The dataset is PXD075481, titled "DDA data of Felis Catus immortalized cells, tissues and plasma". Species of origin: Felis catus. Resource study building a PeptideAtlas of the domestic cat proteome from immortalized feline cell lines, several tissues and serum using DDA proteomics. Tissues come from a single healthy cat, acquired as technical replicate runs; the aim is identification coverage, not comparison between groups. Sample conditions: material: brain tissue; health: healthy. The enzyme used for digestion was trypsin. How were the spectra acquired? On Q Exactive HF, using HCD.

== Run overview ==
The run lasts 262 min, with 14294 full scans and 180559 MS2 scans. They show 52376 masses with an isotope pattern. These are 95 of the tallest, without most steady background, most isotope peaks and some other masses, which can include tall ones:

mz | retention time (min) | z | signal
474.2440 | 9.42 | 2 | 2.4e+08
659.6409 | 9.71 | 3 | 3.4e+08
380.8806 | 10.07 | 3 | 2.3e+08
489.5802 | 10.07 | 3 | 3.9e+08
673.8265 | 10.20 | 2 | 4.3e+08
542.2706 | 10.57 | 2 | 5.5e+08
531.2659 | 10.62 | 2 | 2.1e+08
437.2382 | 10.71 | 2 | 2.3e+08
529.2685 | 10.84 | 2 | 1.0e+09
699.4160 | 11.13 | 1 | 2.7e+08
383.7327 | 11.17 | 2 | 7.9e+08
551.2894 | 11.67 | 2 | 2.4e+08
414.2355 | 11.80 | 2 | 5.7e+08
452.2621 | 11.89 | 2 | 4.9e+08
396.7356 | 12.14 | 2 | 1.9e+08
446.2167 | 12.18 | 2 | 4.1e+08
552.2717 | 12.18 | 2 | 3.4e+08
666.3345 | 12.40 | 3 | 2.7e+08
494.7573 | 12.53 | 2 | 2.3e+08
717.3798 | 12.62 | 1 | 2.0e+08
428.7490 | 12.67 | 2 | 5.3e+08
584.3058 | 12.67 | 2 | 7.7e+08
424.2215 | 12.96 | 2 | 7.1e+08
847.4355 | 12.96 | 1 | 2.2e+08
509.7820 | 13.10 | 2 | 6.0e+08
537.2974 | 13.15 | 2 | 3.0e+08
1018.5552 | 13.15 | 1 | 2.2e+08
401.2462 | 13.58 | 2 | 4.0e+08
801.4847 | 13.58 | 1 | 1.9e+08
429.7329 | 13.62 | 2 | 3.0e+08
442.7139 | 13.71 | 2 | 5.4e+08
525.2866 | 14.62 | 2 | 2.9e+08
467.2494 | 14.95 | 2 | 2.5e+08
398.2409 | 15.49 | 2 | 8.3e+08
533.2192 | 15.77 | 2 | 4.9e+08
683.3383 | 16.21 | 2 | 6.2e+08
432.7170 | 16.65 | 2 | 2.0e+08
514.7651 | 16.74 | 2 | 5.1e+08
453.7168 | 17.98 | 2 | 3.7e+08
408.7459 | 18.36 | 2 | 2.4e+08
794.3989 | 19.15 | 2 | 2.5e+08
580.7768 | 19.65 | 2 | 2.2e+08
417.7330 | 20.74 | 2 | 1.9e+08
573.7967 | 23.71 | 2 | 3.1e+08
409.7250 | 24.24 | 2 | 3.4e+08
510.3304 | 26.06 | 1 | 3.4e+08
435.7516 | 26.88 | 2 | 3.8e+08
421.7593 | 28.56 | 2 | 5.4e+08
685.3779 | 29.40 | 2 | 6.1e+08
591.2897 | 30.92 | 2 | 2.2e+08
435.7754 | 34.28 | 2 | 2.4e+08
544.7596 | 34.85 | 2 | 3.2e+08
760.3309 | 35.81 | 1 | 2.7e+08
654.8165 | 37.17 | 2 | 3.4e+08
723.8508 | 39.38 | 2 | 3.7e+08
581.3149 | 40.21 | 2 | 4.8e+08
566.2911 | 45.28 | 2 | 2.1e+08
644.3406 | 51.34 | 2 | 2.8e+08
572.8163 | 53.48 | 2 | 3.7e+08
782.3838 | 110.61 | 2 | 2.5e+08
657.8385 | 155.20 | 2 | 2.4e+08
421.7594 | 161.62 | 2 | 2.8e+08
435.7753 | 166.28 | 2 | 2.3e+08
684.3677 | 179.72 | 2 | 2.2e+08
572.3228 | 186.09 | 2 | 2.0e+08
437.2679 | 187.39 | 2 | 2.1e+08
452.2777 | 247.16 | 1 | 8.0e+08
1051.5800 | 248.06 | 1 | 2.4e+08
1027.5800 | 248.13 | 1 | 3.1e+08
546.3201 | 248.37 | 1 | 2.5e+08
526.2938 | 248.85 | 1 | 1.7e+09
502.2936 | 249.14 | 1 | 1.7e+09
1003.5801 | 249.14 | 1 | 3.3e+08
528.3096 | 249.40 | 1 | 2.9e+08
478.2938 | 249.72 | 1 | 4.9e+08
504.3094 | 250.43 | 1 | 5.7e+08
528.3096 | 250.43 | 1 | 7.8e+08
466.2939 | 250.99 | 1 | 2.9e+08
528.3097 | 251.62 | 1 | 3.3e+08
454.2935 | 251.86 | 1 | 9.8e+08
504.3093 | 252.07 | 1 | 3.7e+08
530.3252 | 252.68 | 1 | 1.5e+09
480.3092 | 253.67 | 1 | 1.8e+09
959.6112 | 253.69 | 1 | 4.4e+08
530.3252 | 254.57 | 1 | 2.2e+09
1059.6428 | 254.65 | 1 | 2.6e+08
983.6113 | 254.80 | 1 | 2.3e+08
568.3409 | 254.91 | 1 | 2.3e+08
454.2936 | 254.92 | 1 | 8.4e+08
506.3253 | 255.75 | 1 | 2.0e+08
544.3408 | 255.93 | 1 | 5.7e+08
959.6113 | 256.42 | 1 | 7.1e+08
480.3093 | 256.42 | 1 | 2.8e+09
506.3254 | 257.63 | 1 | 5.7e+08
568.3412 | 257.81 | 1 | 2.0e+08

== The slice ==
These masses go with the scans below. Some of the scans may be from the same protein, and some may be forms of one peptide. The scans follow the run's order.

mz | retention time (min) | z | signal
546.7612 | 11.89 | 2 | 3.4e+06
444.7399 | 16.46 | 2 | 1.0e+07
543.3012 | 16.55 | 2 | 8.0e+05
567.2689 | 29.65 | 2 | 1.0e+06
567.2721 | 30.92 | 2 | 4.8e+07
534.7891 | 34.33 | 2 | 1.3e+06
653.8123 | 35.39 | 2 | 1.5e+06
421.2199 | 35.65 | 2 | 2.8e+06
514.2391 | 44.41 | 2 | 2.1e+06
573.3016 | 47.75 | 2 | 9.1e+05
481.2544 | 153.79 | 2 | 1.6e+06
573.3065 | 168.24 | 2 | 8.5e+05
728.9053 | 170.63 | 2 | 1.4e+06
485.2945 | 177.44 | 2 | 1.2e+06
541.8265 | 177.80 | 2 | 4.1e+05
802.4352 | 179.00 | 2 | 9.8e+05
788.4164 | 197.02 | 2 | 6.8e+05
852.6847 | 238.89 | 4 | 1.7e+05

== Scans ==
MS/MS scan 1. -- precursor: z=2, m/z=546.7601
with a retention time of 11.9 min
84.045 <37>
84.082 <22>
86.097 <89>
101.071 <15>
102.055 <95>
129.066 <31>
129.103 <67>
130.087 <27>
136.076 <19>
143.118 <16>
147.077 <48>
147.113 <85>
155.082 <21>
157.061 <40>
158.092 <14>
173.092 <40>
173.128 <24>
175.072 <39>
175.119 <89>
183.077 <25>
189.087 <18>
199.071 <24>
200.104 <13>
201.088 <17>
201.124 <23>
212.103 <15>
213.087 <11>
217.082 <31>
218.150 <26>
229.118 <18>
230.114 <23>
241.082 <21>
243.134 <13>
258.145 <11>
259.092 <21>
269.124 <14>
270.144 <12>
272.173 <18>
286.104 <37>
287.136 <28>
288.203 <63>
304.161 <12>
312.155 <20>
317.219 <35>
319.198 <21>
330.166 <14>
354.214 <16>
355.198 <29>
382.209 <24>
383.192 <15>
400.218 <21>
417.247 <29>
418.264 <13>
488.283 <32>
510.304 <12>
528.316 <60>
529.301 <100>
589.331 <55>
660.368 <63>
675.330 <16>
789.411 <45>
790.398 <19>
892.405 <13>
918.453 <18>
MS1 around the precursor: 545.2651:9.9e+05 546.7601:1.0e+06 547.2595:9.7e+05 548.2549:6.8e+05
First choice: SSEEATAEIR
Confidence: almost certain
Labelled peaks: 175.119 -> y1, 288.203 -> y2, 417.247 -> y3, 488.283 -> y4, 589.331 -> y5, 660.368 -> y6, 789.411 -> y7, 918.453 -> y8, 175.072 -> b2, 158.092 -> y1-NH3, 400.218 -> y3-NH3, 157.061 -> b2-H2O, 286.104 -> b3-H2O, 147.077 -> a2, 84.045 -> imm. E-H2O, 86.097 -> imm. L/I, 102.055 -> imm. E

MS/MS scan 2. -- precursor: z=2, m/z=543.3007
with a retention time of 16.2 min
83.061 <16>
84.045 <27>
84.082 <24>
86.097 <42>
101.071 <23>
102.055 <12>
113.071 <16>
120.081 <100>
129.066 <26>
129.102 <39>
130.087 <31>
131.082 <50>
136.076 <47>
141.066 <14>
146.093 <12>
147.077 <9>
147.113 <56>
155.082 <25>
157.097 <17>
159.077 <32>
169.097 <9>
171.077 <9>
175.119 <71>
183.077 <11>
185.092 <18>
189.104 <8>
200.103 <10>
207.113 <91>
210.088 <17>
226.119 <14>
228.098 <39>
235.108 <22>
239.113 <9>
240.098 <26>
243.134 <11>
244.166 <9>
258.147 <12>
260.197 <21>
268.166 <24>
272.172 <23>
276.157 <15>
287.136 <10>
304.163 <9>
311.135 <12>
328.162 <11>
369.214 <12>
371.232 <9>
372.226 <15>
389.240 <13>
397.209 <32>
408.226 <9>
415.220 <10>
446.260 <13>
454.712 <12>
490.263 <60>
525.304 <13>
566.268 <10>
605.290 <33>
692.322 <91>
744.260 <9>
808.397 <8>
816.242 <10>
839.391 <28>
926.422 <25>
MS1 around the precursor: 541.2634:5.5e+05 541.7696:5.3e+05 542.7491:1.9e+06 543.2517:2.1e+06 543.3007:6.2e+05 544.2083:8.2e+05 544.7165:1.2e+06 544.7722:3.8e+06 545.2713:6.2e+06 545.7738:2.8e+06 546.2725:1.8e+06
First choice: QQAQQIELK
Confidence: almost certain
Labelled peaks: 147.113 -> y1, 260.197 -> y2, 389.240 -> y3, 328.162 -> b3, 129.102 -> y1-H2O, 130.087 -> y1-NH3, 371.232 -> y3-H2O, 239.113 -> b2-H2O, 240.098 -> b2-NH3, 311.135 -> b3-NH3, 566.268 -> b5-H2O, 808.397 -> b7-H2O, 101.071 -> a1, 84.045 -> imm. E-H2O, 84.082 -> imm. K-NH3, 86.097 -> imm. L/I, 102.055 -> imm. E
Another precursor seems to contribute: ASSFSDSVER (2+, m/z 542.75): 159.077 -> b2, 175.119 -> y1, 304.163 -> y2, 490.263 -> y4, 605.290 -> y5, 692.322 -> y6, 839.391 -> y7, 926.422 -> y8

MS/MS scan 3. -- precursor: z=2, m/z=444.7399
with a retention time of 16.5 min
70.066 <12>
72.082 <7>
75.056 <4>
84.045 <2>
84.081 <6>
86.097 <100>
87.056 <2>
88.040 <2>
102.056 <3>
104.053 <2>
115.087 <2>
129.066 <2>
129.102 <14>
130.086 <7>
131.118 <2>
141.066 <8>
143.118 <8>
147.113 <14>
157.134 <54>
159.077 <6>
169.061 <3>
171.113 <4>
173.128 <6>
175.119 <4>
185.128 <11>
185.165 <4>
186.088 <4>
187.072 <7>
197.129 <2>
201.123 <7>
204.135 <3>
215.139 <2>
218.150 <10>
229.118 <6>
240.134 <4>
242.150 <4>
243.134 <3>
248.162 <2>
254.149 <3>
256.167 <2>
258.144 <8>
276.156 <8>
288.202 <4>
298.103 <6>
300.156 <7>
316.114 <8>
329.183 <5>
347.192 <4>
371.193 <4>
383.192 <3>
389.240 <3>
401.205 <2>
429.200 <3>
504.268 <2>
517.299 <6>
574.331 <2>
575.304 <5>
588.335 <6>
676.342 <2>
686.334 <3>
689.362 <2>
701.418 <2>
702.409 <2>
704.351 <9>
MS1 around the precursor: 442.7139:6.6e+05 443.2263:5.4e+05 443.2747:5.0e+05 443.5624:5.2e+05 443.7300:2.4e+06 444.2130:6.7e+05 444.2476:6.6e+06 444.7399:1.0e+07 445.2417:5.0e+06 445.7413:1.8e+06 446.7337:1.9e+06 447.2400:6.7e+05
First choice: AIEADIEK
Confidence: highly likely
Labelled peaks: 147.113 -> y1, 276.156 -> y2, 389.240 -> y3, 504.268 -> y4, 575.304 -> y5, 704.351 -> y6, 185.128 -> b2, 129.102 -> y1-H2O, 130.086 -> y1-NH3, 258.144 -> y2-H2O, 686.334 -> y6-H2O, 157.134 -> a2, 201.123 -> int. DI-CO, 215.139 -> int. IE-CO, 229.118 -> int. DI, 243.134 -> int. IE, 298.103 -> int. EAD-H2O, 316.114 -> int. EAD, 429.200 -> int. IEAD, 84.045 -> imm. E-H2O, 84.081 -> imm. K-NH3, 86.097 -> imm. L/I, 88.040 -> imm. D, 102.056 -> imm. E
Another precursor seems to contribute: ADLAAVEAK (2+, m/z 444.25): 187.072 -> b2, 218.150 -> y2, 300.156 -> b3, 347.192 -> y3, 371.193 -> b4, 517.299 -> y5, 588.335 -> y6, 701.418 -> y7

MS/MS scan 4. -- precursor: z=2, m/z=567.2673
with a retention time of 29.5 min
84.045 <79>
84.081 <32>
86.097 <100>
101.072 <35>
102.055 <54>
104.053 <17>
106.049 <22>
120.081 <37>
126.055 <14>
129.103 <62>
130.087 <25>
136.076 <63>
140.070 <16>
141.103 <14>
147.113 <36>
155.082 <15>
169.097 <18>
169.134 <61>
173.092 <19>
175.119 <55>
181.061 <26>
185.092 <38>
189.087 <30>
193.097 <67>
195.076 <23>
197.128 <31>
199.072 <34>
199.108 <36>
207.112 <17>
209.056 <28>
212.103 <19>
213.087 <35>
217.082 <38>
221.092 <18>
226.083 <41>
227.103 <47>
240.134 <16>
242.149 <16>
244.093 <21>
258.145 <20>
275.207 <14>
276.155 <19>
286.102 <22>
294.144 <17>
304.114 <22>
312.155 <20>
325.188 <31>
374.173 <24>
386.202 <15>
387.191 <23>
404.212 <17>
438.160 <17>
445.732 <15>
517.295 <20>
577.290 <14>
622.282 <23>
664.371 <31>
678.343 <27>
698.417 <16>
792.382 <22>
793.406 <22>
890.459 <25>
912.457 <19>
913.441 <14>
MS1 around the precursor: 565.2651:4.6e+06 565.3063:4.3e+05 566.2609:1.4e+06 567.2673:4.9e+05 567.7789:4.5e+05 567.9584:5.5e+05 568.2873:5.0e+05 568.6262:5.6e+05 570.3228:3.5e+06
First choice: ENPEFLQEK
Confidence: highly likely
Labelled peaks: 147.113 -> y1, 276.155 -> y2, 404.212 -> y3, 517.295 -> y4, 664.371 -> y5, 793.406 -> y6, 890.459 -> y7, 445.732 -> y7++, 244.093 -> b2, 129.103 -> y1-H2O, 130.087 -> y1-NH3, 258.145 -> y2-H2O, 386.202 -> y3-H2O, 387.191 -> y3-NH3, 226.083 -> b2-H2O, 102.055 -> a1, 374.173 -> int. PEF, 84.045 -> imm. E-H2O, 84.081 -> imm. K-NH3, 86.097 -> imm. L/I, 101.072 -> imm. Q, 120.081 -> imm. F

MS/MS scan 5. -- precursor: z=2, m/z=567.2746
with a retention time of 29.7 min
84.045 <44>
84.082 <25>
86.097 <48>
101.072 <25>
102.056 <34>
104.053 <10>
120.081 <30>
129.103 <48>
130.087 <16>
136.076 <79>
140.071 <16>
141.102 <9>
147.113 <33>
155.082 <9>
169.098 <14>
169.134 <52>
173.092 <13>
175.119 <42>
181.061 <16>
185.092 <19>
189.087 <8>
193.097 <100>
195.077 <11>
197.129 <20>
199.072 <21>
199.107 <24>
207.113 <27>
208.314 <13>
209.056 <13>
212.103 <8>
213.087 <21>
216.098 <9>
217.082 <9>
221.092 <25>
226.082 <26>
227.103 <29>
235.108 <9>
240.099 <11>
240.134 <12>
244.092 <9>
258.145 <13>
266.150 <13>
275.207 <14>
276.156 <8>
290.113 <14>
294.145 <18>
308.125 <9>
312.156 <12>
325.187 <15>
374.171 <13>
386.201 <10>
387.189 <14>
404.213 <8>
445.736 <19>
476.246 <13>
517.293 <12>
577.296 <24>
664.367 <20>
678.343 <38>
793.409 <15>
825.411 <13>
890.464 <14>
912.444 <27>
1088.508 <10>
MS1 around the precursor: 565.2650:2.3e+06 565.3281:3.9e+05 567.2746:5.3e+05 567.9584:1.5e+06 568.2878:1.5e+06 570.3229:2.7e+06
Same precursor as scan 4 and at about the same time. Shared peaks include scan 4's y1, y2, y3, y4, y5, y6, y7 and y7++.
First choice: ENPEFLQEK
Confidence: almost certain
Labelled peaks: 147.113 -> y1, 276.156 -> y2, 404.213 -> y3, 517.293 -> y4, 664.367 -> y5, 793.409 -> y6, 890.464 -> y7, 445.736 -> y7++, 244.092 -> b2, 129.103 -> y1-H2O, 130.087 -> y1-NH3, 258.145 -> y2-H2O, 386.201 -> y3-H2O, 387.189 -> y3-NH3, 226.082 -> b2-H2O, 102.056 -> a1, 216.098 -> a2, 374.171 -> int. PEF, 84.045 -> imm. E-H2O, 84.082 -> imm. K-NH3, 86.097 -> imm. L/I, 101.072 -> imm. Q, 120.081 -> imm. F
Another precursor seems to contribute: GYSFTTTAER (2+, m/z 566.77): 175.119 -> y1, 221.092 -> b2, 308.125 -> b3, 476.246 -> y4, 577.296 -> y5, 678.343 -> y6, 825.411 -> y7, 912.444 -> y8

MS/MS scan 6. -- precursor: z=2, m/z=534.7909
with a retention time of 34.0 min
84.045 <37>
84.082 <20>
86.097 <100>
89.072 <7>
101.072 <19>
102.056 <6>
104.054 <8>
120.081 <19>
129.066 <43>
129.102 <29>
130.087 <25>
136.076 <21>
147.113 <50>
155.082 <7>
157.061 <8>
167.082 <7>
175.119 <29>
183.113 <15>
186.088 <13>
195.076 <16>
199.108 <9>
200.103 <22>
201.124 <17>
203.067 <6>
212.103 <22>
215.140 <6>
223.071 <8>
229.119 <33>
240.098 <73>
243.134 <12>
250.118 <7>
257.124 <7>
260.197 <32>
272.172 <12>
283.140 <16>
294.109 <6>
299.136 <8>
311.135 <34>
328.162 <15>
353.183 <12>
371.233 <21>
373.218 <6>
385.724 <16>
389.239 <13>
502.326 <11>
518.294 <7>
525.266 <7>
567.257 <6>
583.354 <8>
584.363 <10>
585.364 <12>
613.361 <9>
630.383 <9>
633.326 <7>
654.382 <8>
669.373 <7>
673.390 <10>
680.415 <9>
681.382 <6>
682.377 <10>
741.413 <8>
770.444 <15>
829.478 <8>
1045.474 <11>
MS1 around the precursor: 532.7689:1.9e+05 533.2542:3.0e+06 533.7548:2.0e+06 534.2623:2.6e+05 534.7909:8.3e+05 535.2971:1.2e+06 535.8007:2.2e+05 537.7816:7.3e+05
Compared with scan 2, the neutral mass is about 17.02 Da lighter. Recurring here: scan 2's y1, y2 and y3. Shifted by that mass: that scan's b3 to 311.135.
First choice: (-17.03)-QQAQQIELK
Confidence: almost certain
Labelled peaks: 147.113 -> y1, 260.197 -> y2, 389.239 -> y3, 502.326 -> y4, 630.383 -> y5, 829.478 -> y7, 240.098 -> b2, 311.135 -> b3, 567.257 -> b5, 129.102 -> y1-H2O, 130.087 -> y1-NH3, 371.233 -> y3-H2O, 613.361 -> y5-NH3, 741.413 -> y6-NH3, 223.071 -> b2-NH3, 294.109 -> b3-NH3, 84.045 -> a1, 212.103 -> a2, 283.140 -> a3, 200.103 -> int. QA, 215.140 -> int. IE-CO, 243.134 -> int. IE, 257.124 -> int. QQ, 328.162 -> int. QAQ, 84.082 -> imm. K-NH3, 86.097 -> imm. L/I, 101.072 -> imm. Q, 102.056 -> imm. E

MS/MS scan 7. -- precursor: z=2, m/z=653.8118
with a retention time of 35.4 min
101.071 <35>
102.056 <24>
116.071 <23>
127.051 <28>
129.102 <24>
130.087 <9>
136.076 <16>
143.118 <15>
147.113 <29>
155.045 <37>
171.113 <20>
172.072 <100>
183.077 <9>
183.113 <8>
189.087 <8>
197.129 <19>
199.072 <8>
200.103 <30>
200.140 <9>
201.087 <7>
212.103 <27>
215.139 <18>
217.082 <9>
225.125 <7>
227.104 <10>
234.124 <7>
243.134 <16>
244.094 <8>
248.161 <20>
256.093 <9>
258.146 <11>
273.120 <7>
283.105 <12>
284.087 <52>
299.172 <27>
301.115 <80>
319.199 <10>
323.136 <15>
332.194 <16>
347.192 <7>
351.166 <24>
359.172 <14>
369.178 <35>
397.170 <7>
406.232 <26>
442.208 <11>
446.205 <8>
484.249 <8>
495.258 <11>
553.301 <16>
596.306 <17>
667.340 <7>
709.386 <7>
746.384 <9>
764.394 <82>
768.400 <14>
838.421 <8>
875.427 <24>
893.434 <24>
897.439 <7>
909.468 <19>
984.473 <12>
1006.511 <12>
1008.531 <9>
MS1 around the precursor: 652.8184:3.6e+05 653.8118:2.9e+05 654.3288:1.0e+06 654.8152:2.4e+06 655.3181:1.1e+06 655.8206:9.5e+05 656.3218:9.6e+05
First choice: GNEIEPNFSATK
Confidence: almost certain
Labelled peaks: 147.113 -> y1, 248.161 -> y2, 319.199 -> y3, 406.232 -> y4, 553.301 -> y5, 667.340 -> y6, 764.394 -> y7, 893.434 -> y8, 1006.511 -> y9, 172.072 -> b2, 301.115 -> b3, 129.102 -> y1-H2O, 130.087 -> y1-NH3, 746.384 -> y7-H2O, 875.427 -> y8-H2O, 495.258 -> y9-NH3++, 155.045 -> b2-NH3, 283.105 -> b3-H2O, 284.087 -> b3-NH3, 397.170 -> b4-NH3, 273.120 -> a3, 212.103 -> int. PN, 215.139 -> int. EI-CO, 225.125 -> int. EI-H2O, 227.104 -> int. EP, 243.134 -> int. EI, 244.094 -> int. NE, 359.172 -> int. PNF, 446.205 -> int. PNFS, 102.056 -> imm. E

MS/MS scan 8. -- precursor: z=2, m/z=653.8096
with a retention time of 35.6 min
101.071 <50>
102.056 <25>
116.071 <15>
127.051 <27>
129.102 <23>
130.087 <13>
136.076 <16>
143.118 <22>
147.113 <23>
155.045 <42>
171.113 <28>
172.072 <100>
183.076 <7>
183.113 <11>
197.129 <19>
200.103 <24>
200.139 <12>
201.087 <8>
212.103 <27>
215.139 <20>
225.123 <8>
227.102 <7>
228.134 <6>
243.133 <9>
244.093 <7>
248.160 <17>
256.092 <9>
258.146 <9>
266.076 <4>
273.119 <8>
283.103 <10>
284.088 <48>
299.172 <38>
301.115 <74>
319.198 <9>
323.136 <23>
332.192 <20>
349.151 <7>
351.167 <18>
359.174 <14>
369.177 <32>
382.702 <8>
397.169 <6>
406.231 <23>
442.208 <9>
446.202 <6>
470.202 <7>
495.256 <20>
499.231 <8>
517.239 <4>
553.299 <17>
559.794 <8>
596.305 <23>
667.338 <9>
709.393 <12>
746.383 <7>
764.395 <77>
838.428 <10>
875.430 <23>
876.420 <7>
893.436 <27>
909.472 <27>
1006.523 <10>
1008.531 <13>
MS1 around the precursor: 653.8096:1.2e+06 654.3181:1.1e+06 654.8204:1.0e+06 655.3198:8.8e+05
The same precursor as scan 7 and at about the same time. The peaks in common include scan 7's y2, y3, y4, y5, y6, y7, y8 and y9.
First choice: GNEIEPNFSATK
Confidence: highly likely
Labelled peaks: 147.113 -> y1, 248.160 -> y2, 319.198 -> y3, 406.231 -> y4, 553.299 -> y5, 667.338 -> y6, 764.395 -> y7, 382.702 -> y7++, 893.436 -> y8, 1006.523 -> y9, 172.072 -> b2, 301.115 -> b3, 129.102 -> y1-H2O, 130.087 -> y1-NH3, 746.383 -> y7-H2O, 875.430 -> y8-H2O, 495.256 -> y9-NH3++, 155.045 -> b2-NH3, 283.103 -> b3-H2O, 284.088 -> b3-NH3, 397.169 -> b4-NH3, 273.119 -> a3, 212.103 -> int. PN, 215.139 -> int. EI-CO, 225.123 -> int. EI-H2O, 227.102 -> int. EP, 243.133 -> int. EI, 244.093 -> int. NE, 349.151 -> int. NFS, 359.174 -> int. PNF, 446.202 -> int. PNFS, 517.239 -> int. PNFSA, 102.056 -> imm. E

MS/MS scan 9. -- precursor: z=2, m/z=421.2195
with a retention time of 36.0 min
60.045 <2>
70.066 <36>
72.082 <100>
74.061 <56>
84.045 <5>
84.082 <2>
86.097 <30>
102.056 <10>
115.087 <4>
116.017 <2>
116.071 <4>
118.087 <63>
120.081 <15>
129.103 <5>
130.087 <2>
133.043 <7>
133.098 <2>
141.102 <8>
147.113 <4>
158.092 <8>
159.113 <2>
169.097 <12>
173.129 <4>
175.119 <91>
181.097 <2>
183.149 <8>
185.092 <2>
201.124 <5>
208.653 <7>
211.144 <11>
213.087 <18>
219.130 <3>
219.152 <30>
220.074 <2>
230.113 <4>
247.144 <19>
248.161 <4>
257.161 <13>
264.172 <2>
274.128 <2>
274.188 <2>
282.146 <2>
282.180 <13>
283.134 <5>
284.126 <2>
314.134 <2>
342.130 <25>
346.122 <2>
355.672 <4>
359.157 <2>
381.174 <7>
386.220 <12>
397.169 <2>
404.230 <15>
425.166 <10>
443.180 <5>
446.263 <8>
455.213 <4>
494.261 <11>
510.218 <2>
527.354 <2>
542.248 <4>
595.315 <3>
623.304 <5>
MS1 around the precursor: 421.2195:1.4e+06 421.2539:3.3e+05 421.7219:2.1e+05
First choice: LPAPDETV
Confidence: highly likely
Labelled peaks: 118.087 -> y1, 219.130 -> y2, 211.144 -> b2, 282.180 -> b3, 494.261 -> b5, 623.304 -> b6, 201.124 -> y2-H2O, 542.248 -> y5-H2O, 264.172 -> b3-H2O, 183.149 -> a2, 284.126 -> int. APD, 342.130 -> int. PDE, 346.122 -> int. DET, 381.174 -> int. PAPD, 443.180 -> int. PDET, 510.218 -> int. PAPDE, 70.066 -> imm. P, 72.082 -> imm. V, 74.061 -> imm. T, 84.045 -> imm. E-H2O, 86.097 -> imm. L/I, 102.056 -> imm. E

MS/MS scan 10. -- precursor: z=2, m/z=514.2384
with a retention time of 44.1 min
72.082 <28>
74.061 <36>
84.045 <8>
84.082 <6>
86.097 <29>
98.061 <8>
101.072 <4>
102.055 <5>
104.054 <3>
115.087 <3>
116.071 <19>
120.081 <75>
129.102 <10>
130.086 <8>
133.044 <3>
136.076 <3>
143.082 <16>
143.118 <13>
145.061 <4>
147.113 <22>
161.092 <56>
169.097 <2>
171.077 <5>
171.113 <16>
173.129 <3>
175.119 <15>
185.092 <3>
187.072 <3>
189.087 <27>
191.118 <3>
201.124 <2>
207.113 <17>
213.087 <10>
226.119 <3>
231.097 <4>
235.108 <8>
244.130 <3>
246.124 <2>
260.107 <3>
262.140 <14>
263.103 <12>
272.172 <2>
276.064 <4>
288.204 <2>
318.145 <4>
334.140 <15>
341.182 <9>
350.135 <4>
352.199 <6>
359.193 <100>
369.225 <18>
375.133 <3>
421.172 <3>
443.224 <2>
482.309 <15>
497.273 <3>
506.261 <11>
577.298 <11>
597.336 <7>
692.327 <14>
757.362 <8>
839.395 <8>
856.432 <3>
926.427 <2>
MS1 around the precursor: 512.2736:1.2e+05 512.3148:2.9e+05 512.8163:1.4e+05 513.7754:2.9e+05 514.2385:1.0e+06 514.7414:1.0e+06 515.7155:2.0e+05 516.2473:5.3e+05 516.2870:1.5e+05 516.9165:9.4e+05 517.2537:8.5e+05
First choice: TSFDAFPDK
Confidence: almost certain
Labelled peaks: 147.113 -> y1, 262.140 -> y2, 359.193 -> y3, 506.261 -> y4, 577.298 -> y5, 692.327 -> y6, 839.395 -> y7, 926.427 -> y8, 189.087 -> b2, 129.102 -> y1-H2O, 130.086 -> y1-NH3, 244.130 -> y2-H2O, 341.182 -> y3-H2O, 171.077 -> b2-H2O, 318.145 -> b3-H2O, 74.061 -> a1, 161.092 -> a2, 185.092 -> int. PD-CO, 187.072 -> int. DA, 207.113 -> int. SF-CO, 213.087 -> int. PD, 235.108 -> int. SF, 263.103 -> int. FD, 334.140 -> int. FDA, 350.135 -> int. SFD, 421.172 -> int. SFDA, 84.082 -> imm. K-NH3, 120.081 -> imm. F

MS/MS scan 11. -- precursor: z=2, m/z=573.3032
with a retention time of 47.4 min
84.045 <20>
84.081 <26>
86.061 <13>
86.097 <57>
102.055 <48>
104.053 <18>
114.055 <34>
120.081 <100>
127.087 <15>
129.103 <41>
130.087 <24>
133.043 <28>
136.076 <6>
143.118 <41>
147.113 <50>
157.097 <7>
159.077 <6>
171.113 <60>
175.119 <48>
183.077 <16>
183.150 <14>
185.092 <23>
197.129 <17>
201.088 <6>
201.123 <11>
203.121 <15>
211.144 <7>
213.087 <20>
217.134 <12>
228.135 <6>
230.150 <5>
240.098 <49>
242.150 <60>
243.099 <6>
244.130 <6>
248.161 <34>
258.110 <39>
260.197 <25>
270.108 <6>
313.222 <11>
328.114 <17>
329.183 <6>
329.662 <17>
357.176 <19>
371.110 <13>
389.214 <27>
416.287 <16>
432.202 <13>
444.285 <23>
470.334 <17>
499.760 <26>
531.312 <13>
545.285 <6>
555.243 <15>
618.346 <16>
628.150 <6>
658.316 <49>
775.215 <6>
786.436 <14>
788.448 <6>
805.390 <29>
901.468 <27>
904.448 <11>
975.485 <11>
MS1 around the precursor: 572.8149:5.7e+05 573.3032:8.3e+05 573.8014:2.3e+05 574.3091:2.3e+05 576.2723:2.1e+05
First choice: VAAVFPGDVDR
Confidence: almost certain
Labelled peaks: 175.119 -> y1, 389.214 -> y3, 658.316 -> y6, 329.662 -> y6++, 805.390 -> y7, 904.448 -> y8, 975.485 -> y9, 171.113 -> b2, 242.150 -> b3, 143.118 -> a2, 270.108 -> int. PGD, 120.081 -> imm. F

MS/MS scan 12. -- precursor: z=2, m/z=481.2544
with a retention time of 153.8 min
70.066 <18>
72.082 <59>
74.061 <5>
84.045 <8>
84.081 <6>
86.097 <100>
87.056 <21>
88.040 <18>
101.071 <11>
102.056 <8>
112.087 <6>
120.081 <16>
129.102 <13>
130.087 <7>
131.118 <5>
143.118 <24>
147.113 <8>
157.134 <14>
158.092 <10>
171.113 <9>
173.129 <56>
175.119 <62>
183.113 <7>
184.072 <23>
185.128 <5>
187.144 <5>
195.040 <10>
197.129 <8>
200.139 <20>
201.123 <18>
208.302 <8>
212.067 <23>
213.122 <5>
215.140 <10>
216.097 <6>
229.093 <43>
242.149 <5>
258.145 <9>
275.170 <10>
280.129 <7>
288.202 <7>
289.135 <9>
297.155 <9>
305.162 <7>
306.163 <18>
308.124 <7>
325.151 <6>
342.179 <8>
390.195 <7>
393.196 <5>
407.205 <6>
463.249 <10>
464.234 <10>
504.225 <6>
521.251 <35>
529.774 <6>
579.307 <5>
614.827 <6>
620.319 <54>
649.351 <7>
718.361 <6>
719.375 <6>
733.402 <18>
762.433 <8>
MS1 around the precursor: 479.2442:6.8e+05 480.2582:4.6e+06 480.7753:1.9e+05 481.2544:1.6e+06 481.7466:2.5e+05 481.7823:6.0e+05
First choice: NNIVNTMR
Confidence: almost certain
Labelled peaks: 175.119 -> y1, 306.163 -> y2, 407.205 -> y3, 521.251 -> y4, 620.319 -> y5, 733.402 -> y6, 229.093 -> b2, 342.179 -> b3, 158.092 -> y1-NH3, 289.135 -> y2-NH3, 504.225 -> y4-NH3, 212.067 -> b2-NH3, 325.151 -> b3-NH3, 87.056 -> a1, 216.097 -> int. NT, 72.082 -> imm. V, 74.061 -> imm. T, 86.097 -> imm. L/I, 112.087 -> imm. R-NH3

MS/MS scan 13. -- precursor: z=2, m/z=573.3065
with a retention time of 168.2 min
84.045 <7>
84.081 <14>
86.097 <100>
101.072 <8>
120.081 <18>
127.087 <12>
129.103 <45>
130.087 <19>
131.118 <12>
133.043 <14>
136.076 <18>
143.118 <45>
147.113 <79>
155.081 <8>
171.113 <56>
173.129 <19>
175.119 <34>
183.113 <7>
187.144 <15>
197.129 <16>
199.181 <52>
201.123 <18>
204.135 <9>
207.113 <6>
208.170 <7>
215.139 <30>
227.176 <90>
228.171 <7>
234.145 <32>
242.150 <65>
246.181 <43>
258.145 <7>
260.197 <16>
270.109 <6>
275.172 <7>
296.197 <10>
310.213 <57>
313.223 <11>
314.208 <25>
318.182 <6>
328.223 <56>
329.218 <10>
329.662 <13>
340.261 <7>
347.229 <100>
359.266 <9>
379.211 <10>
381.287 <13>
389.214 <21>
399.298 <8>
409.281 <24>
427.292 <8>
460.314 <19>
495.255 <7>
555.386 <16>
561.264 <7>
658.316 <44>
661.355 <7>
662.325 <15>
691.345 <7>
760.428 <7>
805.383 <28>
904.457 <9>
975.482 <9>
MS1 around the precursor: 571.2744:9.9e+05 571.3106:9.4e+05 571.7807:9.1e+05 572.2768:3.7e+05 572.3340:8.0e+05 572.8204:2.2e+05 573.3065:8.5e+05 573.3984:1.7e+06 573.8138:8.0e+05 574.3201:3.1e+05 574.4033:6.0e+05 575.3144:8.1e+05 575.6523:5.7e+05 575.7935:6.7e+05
Same precursor as scan 11, but 121 min later. The peaks in common include scan 11's b3, y1, y3, y6, y6++, y7, y8 and y9.
First choice: VAAVFPGDVDR
Confidence: almost certain
Labelled peaks: 175.119 -> y1, 389.214 -> y3, 561.264 -> y5, 658.316 -> y6, 329.662 -> y6++, 805.383 -> y7, 904.457 -> y8, 975.482 -> y9, 171.113 -> b2, 242.150 -> b3, 143.118 -> a2, 270.109 -> int. PGD, 318.182 -> int. AVF, 120.081 -> imm. F

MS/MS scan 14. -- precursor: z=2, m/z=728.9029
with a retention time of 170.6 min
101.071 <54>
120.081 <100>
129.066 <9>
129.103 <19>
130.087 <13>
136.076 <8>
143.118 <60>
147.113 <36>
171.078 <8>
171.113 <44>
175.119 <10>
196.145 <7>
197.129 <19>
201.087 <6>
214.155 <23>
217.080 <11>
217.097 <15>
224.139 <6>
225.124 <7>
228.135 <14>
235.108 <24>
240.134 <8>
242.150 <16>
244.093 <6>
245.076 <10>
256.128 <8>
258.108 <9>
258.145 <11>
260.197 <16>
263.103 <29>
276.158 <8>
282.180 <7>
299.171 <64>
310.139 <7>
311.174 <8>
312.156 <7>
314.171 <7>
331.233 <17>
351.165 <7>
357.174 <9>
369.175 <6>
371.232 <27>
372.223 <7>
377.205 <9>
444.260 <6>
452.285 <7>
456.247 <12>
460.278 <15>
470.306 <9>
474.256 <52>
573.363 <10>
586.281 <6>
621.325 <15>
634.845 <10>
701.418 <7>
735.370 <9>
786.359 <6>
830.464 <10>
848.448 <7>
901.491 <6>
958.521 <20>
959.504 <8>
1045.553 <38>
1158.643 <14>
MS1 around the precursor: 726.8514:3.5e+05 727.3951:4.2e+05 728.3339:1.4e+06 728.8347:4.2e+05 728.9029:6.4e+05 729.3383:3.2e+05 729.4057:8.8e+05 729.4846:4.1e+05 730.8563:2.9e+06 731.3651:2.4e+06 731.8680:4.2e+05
First choice: AVQLSGAEQLEALK
Confidence: almost certain
Labelled peaks: 147.113 -> y1, 260.197 -> y2, 331.233 -> y3, 460.278 -> y4, 573.363 -> y5, 701.418 -> y6, 830.464 -> y7, 901.491 -> y8, 958.521 -> y9, 1045.553 -> y10, 1158.643 -> y11, 171.113 -> b2, 299.171 -> b3, 129.103 -> y1-H2O, 130.087 -> y1-NH3, 634.845 -> y12-H2O++, 143.118 -> a2, 240.134 -> int. LSG-H2O, 258.108 -> int. GAE, 258.145 -> int. LSG, 314.171 -> int. LEA, 101.071 -> imm. Q
Another precursor seems to contribute: FDTDELNFPTEK (2+, m/z 728.34): 263.103 -> b2, 276.158 -> y2, 377.205 -> y3, 474.256 -> y4, 621.325 -> y5, 735.370 -> y6, 848.448 -> y7

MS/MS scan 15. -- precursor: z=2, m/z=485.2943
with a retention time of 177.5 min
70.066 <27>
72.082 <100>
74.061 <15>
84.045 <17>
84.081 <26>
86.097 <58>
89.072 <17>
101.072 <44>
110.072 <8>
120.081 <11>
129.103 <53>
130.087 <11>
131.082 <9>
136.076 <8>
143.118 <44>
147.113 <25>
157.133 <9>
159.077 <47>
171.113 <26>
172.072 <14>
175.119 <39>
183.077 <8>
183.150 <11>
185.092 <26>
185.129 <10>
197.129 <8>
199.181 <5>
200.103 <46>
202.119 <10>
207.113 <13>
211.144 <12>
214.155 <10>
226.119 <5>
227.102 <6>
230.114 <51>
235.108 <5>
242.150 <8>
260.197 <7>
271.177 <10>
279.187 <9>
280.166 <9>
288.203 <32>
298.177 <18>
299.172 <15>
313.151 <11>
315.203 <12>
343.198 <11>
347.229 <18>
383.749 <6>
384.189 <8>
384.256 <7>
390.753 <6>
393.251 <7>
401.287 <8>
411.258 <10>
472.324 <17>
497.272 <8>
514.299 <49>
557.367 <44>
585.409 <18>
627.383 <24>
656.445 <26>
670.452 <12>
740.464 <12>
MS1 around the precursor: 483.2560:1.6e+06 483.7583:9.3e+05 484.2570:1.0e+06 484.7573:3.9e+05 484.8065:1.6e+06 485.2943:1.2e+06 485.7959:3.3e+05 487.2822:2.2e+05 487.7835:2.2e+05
First choice: TGAIIPELR
Confidence: almost certain
Labelled peaks: 175.119 -> y1, 288.203 -> y2, 514.299 -> y4, 627.383 -> y5, 740.464 -> y6, 159.077 -> b2, 230.114 -> b3, 343.198 -> b4, 271.177 -> y2-NH3, 497.272 -> y4-NH3, 74.061 -> a1, 131.082 -> a2, 202.119 -> a3, 315.203 -> a4, 242.150 -> int. GAI, 70.066 -> imm. P, 84.045 -> imm. E-H2O, 86.097 -> imm. L/I

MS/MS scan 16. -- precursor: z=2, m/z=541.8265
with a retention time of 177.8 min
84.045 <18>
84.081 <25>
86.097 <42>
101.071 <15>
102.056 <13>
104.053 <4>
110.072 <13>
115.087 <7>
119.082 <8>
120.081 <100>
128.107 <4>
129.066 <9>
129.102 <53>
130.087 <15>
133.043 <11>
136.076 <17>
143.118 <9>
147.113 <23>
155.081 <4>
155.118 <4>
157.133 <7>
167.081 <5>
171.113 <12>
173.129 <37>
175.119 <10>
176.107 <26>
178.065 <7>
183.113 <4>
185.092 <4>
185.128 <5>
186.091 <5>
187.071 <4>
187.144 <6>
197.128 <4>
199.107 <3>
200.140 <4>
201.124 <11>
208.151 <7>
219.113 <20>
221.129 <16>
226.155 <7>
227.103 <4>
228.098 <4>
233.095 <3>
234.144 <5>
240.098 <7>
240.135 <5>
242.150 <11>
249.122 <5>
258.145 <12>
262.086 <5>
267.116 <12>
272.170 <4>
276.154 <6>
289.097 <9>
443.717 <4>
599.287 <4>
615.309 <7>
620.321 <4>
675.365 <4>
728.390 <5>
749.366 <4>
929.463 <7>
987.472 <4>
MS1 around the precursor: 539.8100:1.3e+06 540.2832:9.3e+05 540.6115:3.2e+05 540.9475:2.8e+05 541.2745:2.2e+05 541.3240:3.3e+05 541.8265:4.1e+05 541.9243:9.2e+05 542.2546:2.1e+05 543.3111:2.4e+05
First choice: GLALLGPENAK
Confidence: highly likely
Labelled peaks: 147.113 -> y1, 615.309 -> y6, 728.390 -> y7, 171.113 -> b2, 242.150 -> b3, 129.102 -> y1-H2O, 130.087 -> y1-NH3, 200.140 -> y2-H2O, 201.124 -> y2-NH3, 143.118 -> a2, 84.045 -> imm. E-H2O, 84.081 -> imm. K-NH3, 86.097 -> imm. L/I, 102.056 -> imm. E

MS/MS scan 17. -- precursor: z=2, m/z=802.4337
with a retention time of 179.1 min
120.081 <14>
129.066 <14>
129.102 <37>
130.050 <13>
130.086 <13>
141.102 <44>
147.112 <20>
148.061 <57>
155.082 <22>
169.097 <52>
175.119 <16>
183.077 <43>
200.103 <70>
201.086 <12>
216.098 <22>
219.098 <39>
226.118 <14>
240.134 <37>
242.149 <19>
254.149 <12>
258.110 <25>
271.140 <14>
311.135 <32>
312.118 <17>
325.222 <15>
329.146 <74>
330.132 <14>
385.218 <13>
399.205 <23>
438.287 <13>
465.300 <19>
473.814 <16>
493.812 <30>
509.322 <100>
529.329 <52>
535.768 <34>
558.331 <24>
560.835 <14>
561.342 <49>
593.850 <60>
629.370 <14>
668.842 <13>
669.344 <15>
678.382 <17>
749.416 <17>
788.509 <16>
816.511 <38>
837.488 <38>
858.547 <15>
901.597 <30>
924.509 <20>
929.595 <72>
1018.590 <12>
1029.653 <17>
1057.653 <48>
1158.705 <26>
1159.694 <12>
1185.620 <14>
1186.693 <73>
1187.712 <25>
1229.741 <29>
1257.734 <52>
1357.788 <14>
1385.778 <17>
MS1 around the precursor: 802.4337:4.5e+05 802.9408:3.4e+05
First choice: APALRPPLLQEAQAE
Confidence: highly likely
Labelled peaks: 148.061 -> y1, 219.098 -> y2, 169.097 -> b2, 240.134 -> b3, 509.322 -> b5, 816.511 -> b8, 929.595 -> b9, 465.300 -> b9++, 1057.653 -> b10, 529.329 -> b10++, 1186.693 -> b11, 593.850 -> b11++, 1257.734 -> b12, 629.370 -> b12++, 130.050 -> y1-H2O, 201.086 -> y2-H2O, 329.146 -> y3-H2O, 330.132 -> y3-NH3, 141.102 -> a2, 788.509 -> a8, 901.597 -> a9, 1029.653 -> a10, 1158.705 -> a11, 1229.741 -> a12, 200.103 -> int. AQ, 242.149 -> int. LQ, 258.110 -> int. QE, 271.140 -> int. AQA, 678.382 -> int. PPLLQE

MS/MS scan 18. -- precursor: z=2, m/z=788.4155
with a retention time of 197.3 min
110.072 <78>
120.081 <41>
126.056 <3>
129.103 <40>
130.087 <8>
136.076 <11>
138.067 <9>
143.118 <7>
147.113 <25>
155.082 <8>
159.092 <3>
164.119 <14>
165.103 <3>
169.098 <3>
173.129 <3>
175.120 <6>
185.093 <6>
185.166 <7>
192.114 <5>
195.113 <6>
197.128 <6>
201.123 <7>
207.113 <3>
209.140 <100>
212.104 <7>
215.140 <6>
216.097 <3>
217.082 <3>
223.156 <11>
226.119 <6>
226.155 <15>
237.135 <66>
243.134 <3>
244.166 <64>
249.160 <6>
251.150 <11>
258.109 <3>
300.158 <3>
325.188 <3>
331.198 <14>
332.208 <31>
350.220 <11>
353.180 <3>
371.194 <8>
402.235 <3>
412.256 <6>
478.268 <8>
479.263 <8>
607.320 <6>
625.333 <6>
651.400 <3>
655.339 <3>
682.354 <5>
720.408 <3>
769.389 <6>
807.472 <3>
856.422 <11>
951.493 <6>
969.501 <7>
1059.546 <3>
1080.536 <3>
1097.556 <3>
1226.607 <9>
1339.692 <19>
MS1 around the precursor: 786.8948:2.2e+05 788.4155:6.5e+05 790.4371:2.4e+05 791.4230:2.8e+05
First choice: HVIEQLSSGFFSPK
Confidence: almost certain
Labelled peaks: 147.113 -> y1, 244.166 -> y2, 331.198 -> y3, 478.268 -> y4, 625.333 -> y5, 682.354 -> y6, 769.389 -> y7, 856.422 -> y8, 969.501 -> y9, 1097.556 -> y10, 1226.607 -> y11, 1339.692 -> y12, 237.135 -> b2, 350.220 -> b3, 479.263 -> b4, 607.320 -> b5, 720.408 -> b6, 951.493 -> b9, 129.103 -> y1-H2O, 130.087 -> y1-NH3, 226.155 -> y2-H2O, 332.208 -> b3-H2O, 209.140 -> a2, 173.129 -> int. LS-CO, 185.093 -> int. SP, 201.123 -> int. LS, 215.140 -> int. IE-CO, 243.134 -> int. IE, 258.109 -> int. EQ, 353.180 -> int. IEQ-H2O, 371.194 -> int. IEQ, 110.072 -> imm. H, 120.081 -> imm. F

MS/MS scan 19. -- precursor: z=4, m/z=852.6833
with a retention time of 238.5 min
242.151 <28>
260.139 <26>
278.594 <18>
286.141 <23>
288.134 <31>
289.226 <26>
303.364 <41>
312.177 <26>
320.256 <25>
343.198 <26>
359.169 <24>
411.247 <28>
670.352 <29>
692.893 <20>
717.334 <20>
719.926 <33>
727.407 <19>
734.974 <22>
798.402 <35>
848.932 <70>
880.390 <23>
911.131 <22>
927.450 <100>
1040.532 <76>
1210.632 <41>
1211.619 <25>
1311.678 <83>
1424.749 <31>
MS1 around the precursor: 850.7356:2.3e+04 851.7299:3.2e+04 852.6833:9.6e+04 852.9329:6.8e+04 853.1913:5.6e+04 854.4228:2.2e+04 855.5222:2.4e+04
First choice: IMNTEQYIQTMTWLQTLTGLLEQMQVHR with an M+1 precursor
Confidence: highly likely
Labelled peaks: 312.177 -> y2, 411.247 -> y3, 670.352 -> y5, 798.402 -> y6, 927.450 -> y7, 1040.532 -> y8, 1210.632 -> y10, 1311.678 -> y11, 1424.749 -> y12, 359.169 -> b3, 717.334 -> b6, 880.390 -> b7, 242.151 -> int. IQ, 260.139 -> int. TW-CO, 288.134 -> int. TW, 343.198 -> int. IQT

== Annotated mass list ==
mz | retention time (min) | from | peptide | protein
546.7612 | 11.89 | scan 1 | SSEEATAEIR | Arpin (A0ABI7YP83)
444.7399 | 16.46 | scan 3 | AIEADIEK | NT5DC3
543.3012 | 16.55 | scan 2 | QQAQQIELK | PITRM1
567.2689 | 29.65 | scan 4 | ENPEFLQEK | PITRM1
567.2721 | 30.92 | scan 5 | ENPEFLQEK | PITRM1
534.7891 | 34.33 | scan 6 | (-17.03)-QQAQQIELK | PITRM1
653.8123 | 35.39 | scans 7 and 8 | GNEIEPNFSATK | Arpin (A0ABI7YP83)
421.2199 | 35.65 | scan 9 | LPAPDETV | PYGM
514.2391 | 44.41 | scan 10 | TSFDAFPDK | PYGM
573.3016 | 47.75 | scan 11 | VAAVFPGDVDR | PYGM
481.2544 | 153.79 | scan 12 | NNIVNTMR | PYGM
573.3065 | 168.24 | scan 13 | VAAVFPGDVDR | PYGM
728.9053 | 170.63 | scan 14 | AVQLSGAEQLEALK | COPS4
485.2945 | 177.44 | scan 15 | TGAIIPELR | NT5DC3
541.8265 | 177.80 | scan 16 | GLALLGPENAK | PITRM1
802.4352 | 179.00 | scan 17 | APALRPPLLQEAQAE | NT5DC3
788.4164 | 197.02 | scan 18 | HVIEQLSSGFFSPK | PYGM
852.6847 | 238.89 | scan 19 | IMNTEQYIQTMTWLQTLTGLLEQMQVHR with an M+1 precursor | NT5DC3

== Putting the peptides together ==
- Scans 1, 7 and 8: 2 peptides of Arpin (LOC102901344, A0ABI7YP83). These scans cover residues 78-89 and 204-213 of its 226 residues.
- Scans 2, 4, 5, 6 and 16: 3 peptides of Pitrilysin metalloproteinase 1 (PITRM1, A0ABI7Z466). These scans cover residues 478-486, 632-640 and 1018-1028 of its 1038 residues.
- Scans 3, 15, 17 and 19: 4 peptides of 5'-nucleotidase domain containing 3 (NT5DC3, A0ABI7Z413). These scans cover residues 263-270, 403-411, 416-443 and 531-545 of its 545 residues.
- Scans 9, 10, 11, 12, 13 and 18: 5 peptides of Alpha-1,4 glucan phosphorylase (PYGM, A0ABI8AR59). These scans cover residues 236-243, 325-333, 415-425, 741-754 and 835-842 of its 842 residues.